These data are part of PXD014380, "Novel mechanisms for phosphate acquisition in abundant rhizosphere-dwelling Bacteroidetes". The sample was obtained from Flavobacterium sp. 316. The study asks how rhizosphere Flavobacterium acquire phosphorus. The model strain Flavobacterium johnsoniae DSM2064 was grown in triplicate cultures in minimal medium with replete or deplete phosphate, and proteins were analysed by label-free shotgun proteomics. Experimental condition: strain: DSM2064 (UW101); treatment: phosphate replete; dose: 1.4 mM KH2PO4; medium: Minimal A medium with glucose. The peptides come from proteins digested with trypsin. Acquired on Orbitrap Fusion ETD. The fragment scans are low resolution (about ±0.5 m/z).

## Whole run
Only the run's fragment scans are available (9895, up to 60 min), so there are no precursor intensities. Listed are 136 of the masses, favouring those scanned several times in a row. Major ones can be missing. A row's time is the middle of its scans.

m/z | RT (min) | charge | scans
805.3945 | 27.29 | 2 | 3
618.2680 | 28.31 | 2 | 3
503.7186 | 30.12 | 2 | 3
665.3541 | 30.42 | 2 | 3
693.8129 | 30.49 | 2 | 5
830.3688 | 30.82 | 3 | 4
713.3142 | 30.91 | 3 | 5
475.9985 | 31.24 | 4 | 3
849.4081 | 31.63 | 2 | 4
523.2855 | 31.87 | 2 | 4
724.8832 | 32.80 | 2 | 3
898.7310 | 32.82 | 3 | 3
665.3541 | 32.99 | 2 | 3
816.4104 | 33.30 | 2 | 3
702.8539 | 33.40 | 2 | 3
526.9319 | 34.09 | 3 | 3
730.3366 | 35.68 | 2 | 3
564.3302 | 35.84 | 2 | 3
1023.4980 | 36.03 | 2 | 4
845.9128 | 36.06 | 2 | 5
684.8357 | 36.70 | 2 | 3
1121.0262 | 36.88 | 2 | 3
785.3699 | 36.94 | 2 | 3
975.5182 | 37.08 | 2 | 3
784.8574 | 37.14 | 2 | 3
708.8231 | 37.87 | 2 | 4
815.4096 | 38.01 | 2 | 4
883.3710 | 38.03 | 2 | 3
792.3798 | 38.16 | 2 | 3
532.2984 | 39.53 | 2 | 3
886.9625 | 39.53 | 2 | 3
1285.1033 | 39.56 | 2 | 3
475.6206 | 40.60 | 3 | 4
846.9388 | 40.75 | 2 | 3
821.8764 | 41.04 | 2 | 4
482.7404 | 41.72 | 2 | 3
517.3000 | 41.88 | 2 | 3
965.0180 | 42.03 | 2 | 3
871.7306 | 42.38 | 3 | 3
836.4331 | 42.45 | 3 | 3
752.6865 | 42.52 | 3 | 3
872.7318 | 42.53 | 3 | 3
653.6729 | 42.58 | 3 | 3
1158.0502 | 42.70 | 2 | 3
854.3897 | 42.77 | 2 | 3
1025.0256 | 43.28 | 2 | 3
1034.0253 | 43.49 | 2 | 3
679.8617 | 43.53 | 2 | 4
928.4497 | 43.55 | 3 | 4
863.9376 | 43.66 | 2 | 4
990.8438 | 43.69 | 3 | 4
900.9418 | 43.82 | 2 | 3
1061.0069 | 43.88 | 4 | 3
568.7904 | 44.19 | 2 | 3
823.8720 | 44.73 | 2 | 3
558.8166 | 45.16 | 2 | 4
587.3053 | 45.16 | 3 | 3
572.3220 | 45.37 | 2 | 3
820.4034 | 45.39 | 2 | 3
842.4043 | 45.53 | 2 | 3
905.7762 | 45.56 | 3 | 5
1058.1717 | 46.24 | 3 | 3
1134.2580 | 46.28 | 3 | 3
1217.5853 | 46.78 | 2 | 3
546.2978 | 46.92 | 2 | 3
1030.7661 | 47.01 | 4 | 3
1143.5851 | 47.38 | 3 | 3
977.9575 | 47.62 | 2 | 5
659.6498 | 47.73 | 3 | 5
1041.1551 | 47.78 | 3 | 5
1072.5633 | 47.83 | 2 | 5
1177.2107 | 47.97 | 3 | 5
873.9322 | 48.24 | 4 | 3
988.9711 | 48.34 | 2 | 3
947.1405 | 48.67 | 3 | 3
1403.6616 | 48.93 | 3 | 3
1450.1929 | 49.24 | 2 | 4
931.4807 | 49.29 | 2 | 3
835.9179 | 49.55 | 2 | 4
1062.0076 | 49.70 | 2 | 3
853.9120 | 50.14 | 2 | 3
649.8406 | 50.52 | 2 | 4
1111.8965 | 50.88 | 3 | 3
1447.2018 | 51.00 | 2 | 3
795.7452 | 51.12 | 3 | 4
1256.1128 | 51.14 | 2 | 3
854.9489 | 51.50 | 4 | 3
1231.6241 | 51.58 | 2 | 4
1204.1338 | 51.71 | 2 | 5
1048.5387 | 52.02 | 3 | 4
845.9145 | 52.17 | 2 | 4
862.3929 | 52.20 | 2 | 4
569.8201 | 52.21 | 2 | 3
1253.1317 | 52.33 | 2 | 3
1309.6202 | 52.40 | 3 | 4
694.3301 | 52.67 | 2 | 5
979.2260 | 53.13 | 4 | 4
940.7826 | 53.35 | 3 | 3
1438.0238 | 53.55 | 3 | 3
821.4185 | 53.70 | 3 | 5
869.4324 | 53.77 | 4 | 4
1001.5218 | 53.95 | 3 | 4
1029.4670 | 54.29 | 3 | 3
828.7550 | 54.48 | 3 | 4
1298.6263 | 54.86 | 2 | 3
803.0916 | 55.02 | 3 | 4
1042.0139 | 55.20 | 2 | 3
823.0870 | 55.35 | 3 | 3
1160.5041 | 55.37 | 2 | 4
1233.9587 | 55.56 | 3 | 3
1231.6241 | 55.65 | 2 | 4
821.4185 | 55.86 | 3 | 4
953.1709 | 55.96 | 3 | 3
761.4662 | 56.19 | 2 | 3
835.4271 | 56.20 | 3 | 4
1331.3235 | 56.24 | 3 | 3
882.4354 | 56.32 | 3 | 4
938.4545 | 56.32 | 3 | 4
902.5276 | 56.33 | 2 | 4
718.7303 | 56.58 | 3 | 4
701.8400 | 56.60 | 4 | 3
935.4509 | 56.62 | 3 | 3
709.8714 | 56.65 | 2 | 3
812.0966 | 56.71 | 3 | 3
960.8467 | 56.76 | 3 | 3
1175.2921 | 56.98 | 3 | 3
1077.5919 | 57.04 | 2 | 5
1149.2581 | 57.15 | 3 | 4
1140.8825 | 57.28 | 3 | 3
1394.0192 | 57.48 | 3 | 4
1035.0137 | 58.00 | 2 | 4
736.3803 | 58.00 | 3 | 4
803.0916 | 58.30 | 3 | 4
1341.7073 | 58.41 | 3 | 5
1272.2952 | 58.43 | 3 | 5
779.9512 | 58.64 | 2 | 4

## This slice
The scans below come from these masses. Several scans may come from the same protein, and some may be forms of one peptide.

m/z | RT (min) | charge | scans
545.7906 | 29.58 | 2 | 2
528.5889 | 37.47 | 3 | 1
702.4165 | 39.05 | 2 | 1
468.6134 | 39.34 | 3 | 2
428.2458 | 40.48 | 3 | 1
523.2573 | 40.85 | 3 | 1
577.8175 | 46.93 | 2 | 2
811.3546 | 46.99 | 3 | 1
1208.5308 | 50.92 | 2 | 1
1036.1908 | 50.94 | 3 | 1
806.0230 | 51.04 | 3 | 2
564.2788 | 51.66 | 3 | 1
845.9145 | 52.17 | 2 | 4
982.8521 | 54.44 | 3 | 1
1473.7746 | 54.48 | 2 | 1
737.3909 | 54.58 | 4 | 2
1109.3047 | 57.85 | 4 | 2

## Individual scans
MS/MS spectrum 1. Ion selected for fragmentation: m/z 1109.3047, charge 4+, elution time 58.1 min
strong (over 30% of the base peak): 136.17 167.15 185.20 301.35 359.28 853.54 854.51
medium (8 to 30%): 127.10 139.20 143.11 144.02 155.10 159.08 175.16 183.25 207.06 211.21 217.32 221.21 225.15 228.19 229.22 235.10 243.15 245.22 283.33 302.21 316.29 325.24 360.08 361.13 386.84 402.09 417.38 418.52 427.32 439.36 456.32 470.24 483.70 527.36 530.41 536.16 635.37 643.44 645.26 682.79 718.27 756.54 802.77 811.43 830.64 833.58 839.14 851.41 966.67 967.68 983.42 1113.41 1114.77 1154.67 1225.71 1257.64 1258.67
Candidate: AYYGPGFLLTAAPETQYVQGGYTTYTDTFGSFLPIIQNLR
ID confidence: 90%
From: chitinase (NU08_0560, A0A444W5N3, Flavobacterium anhuiense)
Assignments:
136.17: imm(Y)
175.16: y1
235.10: b2
427.32: y7^2 or a4
530.41: y4
643.44: y5
756.54: y6
851.41: b8-H2O
853.54: y7
854.51: y7+i
966.67: y8
967.68: y8+i
1154.67: b11
1225.71: b12
1257.64: y11
1258.67: y11+i

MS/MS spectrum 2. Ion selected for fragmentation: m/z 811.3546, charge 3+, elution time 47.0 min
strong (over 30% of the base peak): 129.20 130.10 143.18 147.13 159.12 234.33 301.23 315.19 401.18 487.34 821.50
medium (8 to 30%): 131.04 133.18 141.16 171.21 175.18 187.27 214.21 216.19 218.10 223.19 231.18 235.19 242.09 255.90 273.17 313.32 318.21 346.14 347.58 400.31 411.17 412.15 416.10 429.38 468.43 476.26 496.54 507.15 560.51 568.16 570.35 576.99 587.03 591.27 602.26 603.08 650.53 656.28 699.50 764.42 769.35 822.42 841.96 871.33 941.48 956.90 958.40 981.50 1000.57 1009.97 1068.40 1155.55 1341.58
Candidate: GLM[+15.9949]TWSVNWDASSC[+57.0215]GNSSELSK
ID confidence: 99%
From: chitinase (NU08_0560, A0A444W5N3, Flavobacterium anhuiense)
Assignments:
129.20: y1-H2O
130.10: y1-NH3
143.18: a2
147.13: y1
159.12: imm(W)
171.21: b2
216.19: y2-H2O
234.33: y2
318.21: b3
401.18: b4-H2O
476.26: y4
650.53: y6
764.42: y7 or y14^2
821.50: y8
822.42: y8+i
871.33: y16^2
981.50: y9
1068.40: y10
1155.55: y11
1341.58: y13

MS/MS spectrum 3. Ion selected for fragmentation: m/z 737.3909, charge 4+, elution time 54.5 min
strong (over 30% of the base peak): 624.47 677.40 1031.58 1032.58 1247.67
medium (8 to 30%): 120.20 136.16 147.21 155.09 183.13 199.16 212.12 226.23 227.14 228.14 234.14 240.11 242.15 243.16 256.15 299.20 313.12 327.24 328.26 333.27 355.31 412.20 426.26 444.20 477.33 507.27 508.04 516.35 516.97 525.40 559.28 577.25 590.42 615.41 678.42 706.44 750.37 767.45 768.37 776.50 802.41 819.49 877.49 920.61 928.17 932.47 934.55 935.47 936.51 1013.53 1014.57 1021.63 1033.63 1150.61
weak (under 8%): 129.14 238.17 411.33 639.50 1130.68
Candidate: GSIPNSLLNQVDTSFGSVVPGTVSISGSVK
ID confidence: 90%
From: chitinase (NU08_0560, A0A444W5N3, Flavobacterium anhuiense)
Assignments:
120.20: imm(F)
129.14: y1-H2O
147.21: y1
240.11: b3-H2O
327.24: a4
333.27: y3
355.31: b4
477.33: y5
516.35: y11^2
590.42: y6
615.41: y13^2
677.40: y7
678.42: y7+i
776.50: y8
877.49: y9
934.55: y10
1031.58: y11
1032.58: y11+i
1130.68: y12

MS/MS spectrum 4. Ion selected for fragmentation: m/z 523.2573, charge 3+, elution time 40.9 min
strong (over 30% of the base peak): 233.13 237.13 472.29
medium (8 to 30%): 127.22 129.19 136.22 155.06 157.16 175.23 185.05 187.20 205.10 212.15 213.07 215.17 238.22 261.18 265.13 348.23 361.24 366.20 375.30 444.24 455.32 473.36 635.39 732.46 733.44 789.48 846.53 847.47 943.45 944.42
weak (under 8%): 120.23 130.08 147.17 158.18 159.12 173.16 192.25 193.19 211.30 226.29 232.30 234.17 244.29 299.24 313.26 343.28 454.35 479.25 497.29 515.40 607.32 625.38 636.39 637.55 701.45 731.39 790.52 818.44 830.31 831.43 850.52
Candidate: TYTMQPGGPYPSLR
ID confidence: 99%
From: chitinase (NU08_0560, A0A444W5N3, Flavobacterium anhuiense)
Assignments:
136.22: imm(Y)
157.16: y1-H2O
175.23: y1
237.13: a2
265.13: b2
348.23: b3-H2O
366.20: b3
375.30: y3
454.35: y4-H2O
455.32: y4-NH3
472.29: y4
473.36: y4+i
479.25: b4-H2O
497.29: b4
607.32: b5-H2O
625.38: b5
635.39: y5
732.46: y6
733.44: y6+i
789.48: y7
790.52: y7+i
818.44: b8-H2O
846.53: y8
847.47: y8+i
943.45: y9
944.42: y9+i

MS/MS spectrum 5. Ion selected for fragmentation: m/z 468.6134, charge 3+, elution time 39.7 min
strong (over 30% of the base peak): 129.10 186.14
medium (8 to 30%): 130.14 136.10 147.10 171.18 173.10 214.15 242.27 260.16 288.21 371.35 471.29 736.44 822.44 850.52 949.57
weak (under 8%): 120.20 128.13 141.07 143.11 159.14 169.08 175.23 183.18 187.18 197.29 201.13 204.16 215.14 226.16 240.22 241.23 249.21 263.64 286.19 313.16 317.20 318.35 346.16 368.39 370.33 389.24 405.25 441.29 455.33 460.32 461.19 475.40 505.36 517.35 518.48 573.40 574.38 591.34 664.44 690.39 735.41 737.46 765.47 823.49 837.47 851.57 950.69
Candidate: LKNVVDAFKELK
ID confidence: 99%
From: chitinase (NU08_0560, A0A444W5N3, Flavobacterium anhuiense)
Assignments:
120.20: imm(F)
129.10: y1-H2O
147.10: y1
214.15: a2
242.27: b2
260.16: y2
368.39: y6^2
389.24: y3
455.33: b4
475.40: y8^2
517.35: y4
664.44: y5
735.41: y6
850.52: y7
851.57: y7+i
949.57: y8
950.69: y8+i

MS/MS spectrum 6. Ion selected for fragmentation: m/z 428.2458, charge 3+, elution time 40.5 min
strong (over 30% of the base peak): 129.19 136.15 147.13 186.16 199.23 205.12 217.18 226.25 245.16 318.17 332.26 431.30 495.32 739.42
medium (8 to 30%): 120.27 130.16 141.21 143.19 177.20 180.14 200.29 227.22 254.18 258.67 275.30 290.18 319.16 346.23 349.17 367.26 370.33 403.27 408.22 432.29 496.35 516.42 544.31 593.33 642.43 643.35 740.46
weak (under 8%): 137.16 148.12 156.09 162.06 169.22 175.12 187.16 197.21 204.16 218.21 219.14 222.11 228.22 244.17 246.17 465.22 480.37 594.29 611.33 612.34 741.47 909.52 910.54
Candidate: LIM[+15.9949]GLPFYGKK
ID confidence: 99%
From: chitinase (NU08_0560, A0A444W5N3, Flavobacterium anhuiense)
Assignments:
129.19: y1-H2O
136.15: imm(Y)
147.13: y1
199.23: a2
275.30: y2
332.26: y3
346.23: a3
370.33: y6^2
403.27: a4
431.30: b4
432.29: b4+i
495.32: y4
496.35: y4+i
544.31: b5
642.43: y5
643.35: y5+i
739.42: y6
740.46: y6+i
909.52: y8
910.54: y8+i

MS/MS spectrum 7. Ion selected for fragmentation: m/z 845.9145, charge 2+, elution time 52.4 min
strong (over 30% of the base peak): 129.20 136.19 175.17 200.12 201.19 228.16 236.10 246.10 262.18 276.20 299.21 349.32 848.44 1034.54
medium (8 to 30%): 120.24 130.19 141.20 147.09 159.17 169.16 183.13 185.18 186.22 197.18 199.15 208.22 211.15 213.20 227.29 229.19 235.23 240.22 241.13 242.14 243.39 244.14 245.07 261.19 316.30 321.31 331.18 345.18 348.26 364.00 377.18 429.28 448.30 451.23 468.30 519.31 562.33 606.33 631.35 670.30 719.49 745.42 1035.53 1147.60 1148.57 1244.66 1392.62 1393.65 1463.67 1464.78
Candidate: NLAGGMIWELSQDTR
ID confidence: 99%
From: chitinase (NU08_0560, A0A444W5N3, Flavobacterium anhuiense)
Assignments:
159.17: imm(W)
175.17: y1
200.12: a2
211.15: b2-NH3
228.16: b2
276.20: y2
299.21: b3
519.31: y4
606.33: y5
719.49: y6
848.44: y7
1034.54: y8
1035.53: y8+i
1147.60: y9
1148.57: y9+i
1392.62: y12
1393.65: y12+i
1463.67: y13
1464.78: y13+i

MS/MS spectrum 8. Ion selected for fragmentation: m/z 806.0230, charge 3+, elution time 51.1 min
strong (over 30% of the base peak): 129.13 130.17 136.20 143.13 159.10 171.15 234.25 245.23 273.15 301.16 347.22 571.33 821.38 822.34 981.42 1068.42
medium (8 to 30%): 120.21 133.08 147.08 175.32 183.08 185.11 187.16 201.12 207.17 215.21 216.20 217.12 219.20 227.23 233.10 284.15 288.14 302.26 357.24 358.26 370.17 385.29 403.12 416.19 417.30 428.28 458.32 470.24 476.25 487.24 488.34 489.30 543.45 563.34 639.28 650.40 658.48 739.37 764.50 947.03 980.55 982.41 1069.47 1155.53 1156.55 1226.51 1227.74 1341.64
Against scan 2, the neutral mass is about 15.99 Da lighter. The peaks in common include that scan's y2, y4, y6, y8, y9, y10, y11 and y13.
Candidate: GLMTWSVNWDASSC[+57.0215]GNSSELSK
ID confidence: 99%
From: chitinase (NU08_0560, A0A444W5N3, Flavobacterium anhuiense)
Assignments:
129.13: y1-H2O
143.13: a2
147.08: y1
159.10: imm(W)
171.15: b2
216.20: y2-H2O
217.12: y2-NH3
234.25: y2
284.15: b3-H2O
347.22: y3
403.12: b4
458.32: y4-H2O
476.25: y4
563.34: y5
571.33: b5-H2O
650.40: y6
764.50: y14^2 or y7
821.38: y8
822.34: y8+i
981.42: y9
982.41: y9+i
1068.42: y10
1069.47: y10+i
1155.53: y11
1156.55: y11+i
1226.51: y12
1341.64: y13

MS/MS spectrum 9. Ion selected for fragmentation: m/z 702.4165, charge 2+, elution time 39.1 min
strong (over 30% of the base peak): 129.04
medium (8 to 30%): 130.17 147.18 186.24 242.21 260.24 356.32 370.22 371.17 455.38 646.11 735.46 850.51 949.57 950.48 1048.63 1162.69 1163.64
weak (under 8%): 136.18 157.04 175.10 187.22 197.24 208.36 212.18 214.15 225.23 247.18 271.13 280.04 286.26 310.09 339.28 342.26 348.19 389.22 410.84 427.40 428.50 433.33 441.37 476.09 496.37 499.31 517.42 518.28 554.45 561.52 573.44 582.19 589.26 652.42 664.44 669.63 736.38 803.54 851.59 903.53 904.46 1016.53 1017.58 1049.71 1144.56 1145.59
Same neutral mass as scan 5, at another charge. Recurring here: that scan's y1, y2, y3, y4, y5, y6, y7 and y8.
Candidate: LKNVVDAFKELK
ID confidence: 99%
From: chitinase (NU08_0560, A0A444W5N3, Flavobacterium anhuiense)
Assignments:
129.04: y1-H2O
147.18: y1
214.15: a2
225.23: b2-NH3
242.21: b2
260.24: y2
339.28: b3-NH3
356.32: b3
389.22: y3
427.40: a4
455.38: b4
499.31: y4-H2O
517.42: y4
554.45: b5
646.11: y11^2
652.42: b6-NH3
664.44: y5
735.46: y6
736.38: y6+i
850.51: y7
851.59: y7+i
949.57: y8
950.48: y8+i
1048.63: y9
1049.71: y9+i
1145.59: y10-NH3
1162.69: y10
1163.64: y10+i

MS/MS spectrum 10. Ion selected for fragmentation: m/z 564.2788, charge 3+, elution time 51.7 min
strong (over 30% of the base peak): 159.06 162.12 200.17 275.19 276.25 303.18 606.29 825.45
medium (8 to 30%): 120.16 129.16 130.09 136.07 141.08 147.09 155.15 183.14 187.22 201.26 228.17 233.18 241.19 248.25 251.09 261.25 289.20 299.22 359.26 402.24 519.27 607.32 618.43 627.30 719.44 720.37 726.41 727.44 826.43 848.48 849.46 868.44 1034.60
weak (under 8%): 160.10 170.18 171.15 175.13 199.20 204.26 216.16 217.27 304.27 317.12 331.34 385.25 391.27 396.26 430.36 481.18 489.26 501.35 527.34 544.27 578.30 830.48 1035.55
The same neutral mass as scan 7, in a different charge state. Recurring here: that scan's b3, y1, y2, y4, y5, y6, y7 and y8.
Candidate: NLAGGMIWELSQDTR
ID confidence: 99%
From: chitinase (NU08_0560, A0A444W5N3, Flavobacterium anhuiense)
Assignments:
159.06: imm(W)
175.13: y1
200.17: a2
228.17: b2
276.25: y2
299.22: b3
385.25: a5
391.27: y3
396.26: b5-NH3
501.35: y4-H2O
519.27: y4
527.34: b6-NH3
544.27: b6
606.29: y5
607.32: y5+i
719.44: y6
720.37: y6+i
825.45: b8-H2O
826.43: b8-H2O+i
830.48: y7-H2O
848.48: y7
849.46: y7+i
1034.60: y8
1035.55: y8+i

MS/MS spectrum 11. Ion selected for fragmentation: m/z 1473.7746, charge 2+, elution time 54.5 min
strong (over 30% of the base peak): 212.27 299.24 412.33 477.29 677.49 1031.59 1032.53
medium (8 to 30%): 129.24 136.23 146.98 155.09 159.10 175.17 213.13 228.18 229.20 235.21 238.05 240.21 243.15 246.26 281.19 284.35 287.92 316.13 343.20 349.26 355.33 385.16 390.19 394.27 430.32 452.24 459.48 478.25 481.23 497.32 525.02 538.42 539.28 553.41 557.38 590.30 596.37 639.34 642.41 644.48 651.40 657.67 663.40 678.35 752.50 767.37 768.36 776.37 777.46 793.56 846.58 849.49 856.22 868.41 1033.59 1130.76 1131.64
Same neutral mass as scan 3, in a different charge state and at about the same time. Shared peaks include scan 3's b4, y1, y5, y6, y7, y8, y11 and y12.
Candidate: GSIPNSLLNQVDTSFGSVVPGTVSISGSVK
ID confidence: 90%
From: chitinase (NU08_0560, A0A444W5N3, Flavobacterium anhuiense)
Assignments:
146.98: y1
228.18: y2-H2O
229.20: y2-NH3
240.21: b3-H2O
246.26: y2
316.13: y3-NH3
355.33: b4
390.19: y4
452.24: b5-NH3
477.29: y5
538.42: b6-H2O
590.30: y6
651.40: b7-H2O
677.49: y7
678.35: y7+i
776.37: y8
868.41: a9
1031.59: y11
1032.53: y11+i
1130.76: y12

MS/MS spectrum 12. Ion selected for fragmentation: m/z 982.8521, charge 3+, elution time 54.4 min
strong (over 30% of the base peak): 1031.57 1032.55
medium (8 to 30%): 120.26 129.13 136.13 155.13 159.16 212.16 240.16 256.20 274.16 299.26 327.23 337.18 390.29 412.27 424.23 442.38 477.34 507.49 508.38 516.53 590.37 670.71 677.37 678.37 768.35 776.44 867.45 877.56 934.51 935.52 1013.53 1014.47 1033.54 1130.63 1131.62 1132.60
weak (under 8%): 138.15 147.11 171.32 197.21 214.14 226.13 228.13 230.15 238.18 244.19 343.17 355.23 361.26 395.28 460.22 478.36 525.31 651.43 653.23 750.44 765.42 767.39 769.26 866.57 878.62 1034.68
Same neutral mass as scan 3, at another charge and at about the same time. Shared peaks include scan 3's y6, y7, y8, y9, y10, y11, y11^2 and y12.
Candidate: GSIPNSLLNQVDTSFGSVVPGTVSISGSVK
ID confidence: 90%
From: chitinase (NU08_0560, A0A444W5N3, Flavobacterium anhuiense)
Assignments:
129.13: y1-H2O
147.11: y1
228.13: y2-H2O
230.15: a3
240.16: b3-H2O
327.23: a4
337.18: b4-H2O
355.23: b4
390.29: y4
460.22: y5-NH3
477.34: y5
478.36: y5+i
516.53: y11^2
590.37: y6
651.43: b7-H2O
677.37: y7
765.42: b8-NH3
776.44: y8
877.56: y9
934.51: y10
1013.53: y11-H2O
1031.57: y11
1032.55: y11+i
1130.63: y12

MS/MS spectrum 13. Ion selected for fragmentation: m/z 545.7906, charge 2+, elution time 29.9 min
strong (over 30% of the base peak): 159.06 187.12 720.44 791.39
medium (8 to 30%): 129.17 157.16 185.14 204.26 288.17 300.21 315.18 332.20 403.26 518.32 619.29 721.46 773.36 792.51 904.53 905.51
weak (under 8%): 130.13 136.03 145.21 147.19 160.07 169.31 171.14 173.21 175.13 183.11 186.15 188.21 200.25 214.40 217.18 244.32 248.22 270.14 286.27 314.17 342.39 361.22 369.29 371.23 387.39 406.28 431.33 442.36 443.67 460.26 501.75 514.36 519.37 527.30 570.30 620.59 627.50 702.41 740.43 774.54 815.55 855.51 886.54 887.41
Candidate: SVLATTDAQGK
ID confidence: 99%
From: chitinase (NU08_0560, A0A444W5N3, Flavobacterium anhuiense)
Assignments:
129.17: y1-H2O
147.19: y1
159.06: a2
187.12: b2
204.26: y2
300.21: b3
314.17: y3-H2O
315.18: y3-NH3
332.20: y3
371.23: b4
403.26: y4
518.32: y5
519.37: y5+i
619.29: y6
702.41: y7-H2O
720.44: y7
721.46: y7+i
773.36: y8-H2O
774.54: y8-H2O+i
791.39: y8
792.51: y8+i
886.54: y9-H2O
904.53: y9
905.51: y9+i

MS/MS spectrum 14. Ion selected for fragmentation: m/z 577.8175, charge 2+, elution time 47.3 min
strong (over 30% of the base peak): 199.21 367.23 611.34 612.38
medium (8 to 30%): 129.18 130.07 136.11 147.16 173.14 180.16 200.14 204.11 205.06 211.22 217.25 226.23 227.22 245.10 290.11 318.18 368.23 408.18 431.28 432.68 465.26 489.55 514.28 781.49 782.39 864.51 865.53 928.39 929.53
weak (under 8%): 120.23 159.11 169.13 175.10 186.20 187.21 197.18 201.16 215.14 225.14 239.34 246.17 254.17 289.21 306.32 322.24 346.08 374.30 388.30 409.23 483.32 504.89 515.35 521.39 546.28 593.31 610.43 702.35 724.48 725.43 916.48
Relative to scan 6, this peptide measures about 128.10 Da lighter. The peaks in common include scan 6's b4 and y1. Shifted by that mass, divided by the ion's charge: scan 6's y3 to 204.11 (y2 here), y4 to 367.23 (y3 here), y5 to 514.28 (y4 here), y6 to 611.34 (y5 here), y6^2 to 306.32 (y5^2 here).
Candidate: LIM[+15.9949]GLPFYGK
ID confidence: 99%
From: chitinase (NU08_0560, A0A444W5N3, Flavobacterium anhuiense)
Assignments:
120.23: imm(F)
129.18: y1-H2O
136.11: imm(Y)
147.16: y1
186.20: y2-H2O
199.21: a2
204.11: y2
227.22: b2
306.32: y5^2
367.23: y3
368.23: y3+i
374.30: b3
431.28: b4
514.28: y4
521.39: y9^2
593.31: y5-H2O
611.34: y5
612.38: y5+i
724.48: y6
781.49: y7
782.39: y7+i
928.39: y8
929.53: y8+i

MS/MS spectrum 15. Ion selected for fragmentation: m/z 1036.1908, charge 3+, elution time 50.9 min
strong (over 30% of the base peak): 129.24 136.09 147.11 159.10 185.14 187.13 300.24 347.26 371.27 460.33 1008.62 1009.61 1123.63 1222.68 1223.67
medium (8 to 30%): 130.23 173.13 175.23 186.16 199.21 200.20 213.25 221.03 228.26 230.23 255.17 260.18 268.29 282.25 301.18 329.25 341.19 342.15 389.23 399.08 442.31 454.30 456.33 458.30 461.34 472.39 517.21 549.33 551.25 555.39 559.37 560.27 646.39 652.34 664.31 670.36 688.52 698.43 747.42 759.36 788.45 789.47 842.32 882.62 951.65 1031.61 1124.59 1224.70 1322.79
Candidate: no reliable match

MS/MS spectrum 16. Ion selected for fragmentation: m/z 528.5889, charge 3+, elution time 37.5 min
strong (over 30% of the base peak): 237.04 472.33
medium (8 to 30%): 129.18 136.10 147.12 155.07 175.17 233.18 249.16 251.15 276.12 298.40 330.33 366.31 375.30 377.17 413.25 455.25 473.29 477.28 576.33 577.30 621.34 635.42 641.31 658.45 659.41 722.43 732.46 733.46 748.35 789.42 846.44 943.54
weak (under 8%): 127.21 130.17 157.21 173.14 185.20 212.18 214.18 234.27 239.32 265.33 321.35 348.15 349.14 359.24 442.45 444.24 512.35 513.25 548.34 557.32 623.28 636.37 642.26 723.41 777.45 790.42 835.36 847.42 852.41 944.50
Against scan 4, the neutral mass is about 15.99 Da heavier. The peaks in common include scan 4's y1, y3, y4, y5, y6, y7, y8 and y9. Moved by the same mass: scan 4's b4 to 513.25, b5 to 641.31.
Candidate: TYTM[+15.9949]QPGGPYPSLR
ID confidence: 99%
From: chitinase (NU08_0560, A0A444W5N3, Flavobacterium anhuiense)
Assignments:
136.10: imm(Y)
157.21: y1-H2O
175.17: y1
237.04: a2 or y4^2
348.15: b3-H2O
366.31: b3
375.30: y3
455.25: y4-NH3
472.33: y4
473.29: y4+i
513.25: b4
623.28: b5-H2O
635.42: y5
636.37: y5+i
641.31: b5
642.26: b5+i
732.46: y6
733.46: y6+i
777.45: b7-H2O
789.42: y7
790.42: y7+i
835.36: b8-NH3
846.44: y8
847.42: y8+i
852.41: b8
943.54: y9
944.50: y9+i

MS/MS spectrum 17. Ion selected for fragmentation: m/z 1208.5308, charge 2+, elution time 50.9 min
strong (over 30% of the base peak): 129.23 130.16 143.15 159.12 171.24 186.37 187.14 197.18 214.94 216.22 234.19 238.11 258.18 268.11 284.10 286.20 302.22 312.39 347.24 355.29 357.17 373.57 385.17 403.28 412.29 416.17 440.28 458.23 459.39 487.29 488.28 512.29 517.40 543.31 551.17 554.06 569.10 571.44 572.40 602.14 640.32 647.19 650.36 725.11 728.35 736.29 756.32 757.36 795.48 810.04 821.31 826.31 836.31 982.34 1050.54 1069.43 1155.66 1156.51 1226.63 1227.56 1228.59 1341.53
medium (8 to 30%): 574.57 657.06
Same neutral mass as scan 8, at another charge and at about the same time. Recurring here: scan 8's b2, b4, y2, y3, y6, y11, y12 and y13.
Candidate: GLMTWSVNWDASSC[+57.0215]GNSSELSK
ID confidence: 90%
From: chitinase (NU08_0560, A0A444W5N3, Flavobacterium anhuiense)
Assignments:
143.15: a2
159.12: imm(W)
171.24: b2
234.19: y2
302.22: b3
347.24: y3
403.28: b4
650.36: y6
821.31: y8 or y15^2
1155.66: y11
1156.51: y11+i
1226.63: y12
1341.53: y13

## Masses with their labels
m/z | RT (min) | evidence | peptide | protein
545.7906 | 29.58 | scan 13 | SVLATTDAQGK | chitinase (A0A444W5N3)
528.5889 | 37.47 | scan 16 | TYTM[+15.9949]QPGGPYPSLR | chitinase (A0A444W5N3)
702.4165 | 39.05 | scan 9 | LKNVVDAFKELK | chitinase (A0A444W5N3)
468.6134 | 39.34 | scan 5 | LKNVVDAFKELK | chitinase (A0A444W5N3)
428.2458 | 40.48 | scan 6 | LIM[+15.9949]GLPFYGKK | chitinase (A0A444W5N3)
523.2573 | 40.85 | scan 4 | TYTMQPGGPYPSLR | chitinase (A0A444W5N3)
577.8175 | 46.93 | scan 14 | LIM[+15.9949]GLPFYGK | chitinase (A0A444W5N3)
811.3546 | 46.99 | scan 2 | GLM[+15.9949]TWSVNWDASSC[+57.0215]GNSSELSK | chitinase (A0A444W5N3)
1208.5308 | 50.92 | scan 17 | GLMTWSVNWDASSC[+57.0215]GNSSELSK | chitinase (A0A444W5N3)
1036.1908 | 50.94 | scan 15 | no label | -
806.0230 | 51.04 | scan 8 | GLMTWSVNWDASSC[+57.0215]GNSSELSK | chitinase (A0A444W5N3)
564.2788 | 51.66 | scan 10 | NLAGGMIWELSQDTR | chitinase (A0A444W5N3)
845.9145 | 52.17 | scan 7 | NLAGGMIWELSQDTR | chitinase (A0A444W5N3)
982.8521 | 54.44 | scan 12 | GSIPNSLLNQVDTSFGSVVPGTVSISGSVK | chitinase (A0A444W5N3)
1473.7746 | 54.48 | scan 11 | GSIPNSLLNQVDTSFGSVVPGTVSISGSVK | chitinase (A0A444W5N3)
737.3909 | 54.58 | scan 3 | GSIPNSLLNQVDTSFGSVVPGTVSISGSVK | chitinase (A0A444W5N3)
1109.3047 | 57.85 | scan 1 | AYYGPGFLLTAAPETQYVQGGYTTYTDTFGSFLPIIQNLR | chitinase (A0A444W5N3)

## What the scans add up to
- Scans 1, 2, 3, 4, 5, 6, 7, 8, 9, 10, 11, 12, 13, 14, 16 and 17: 9 peptides of chitinase (NU08_0560, A0A444W5N3, Flavobacterium anhuiense). These scans cover residues 304-314, 434-478, 759-769, 1289-1340 and 1439-1474 of its 1578 residues.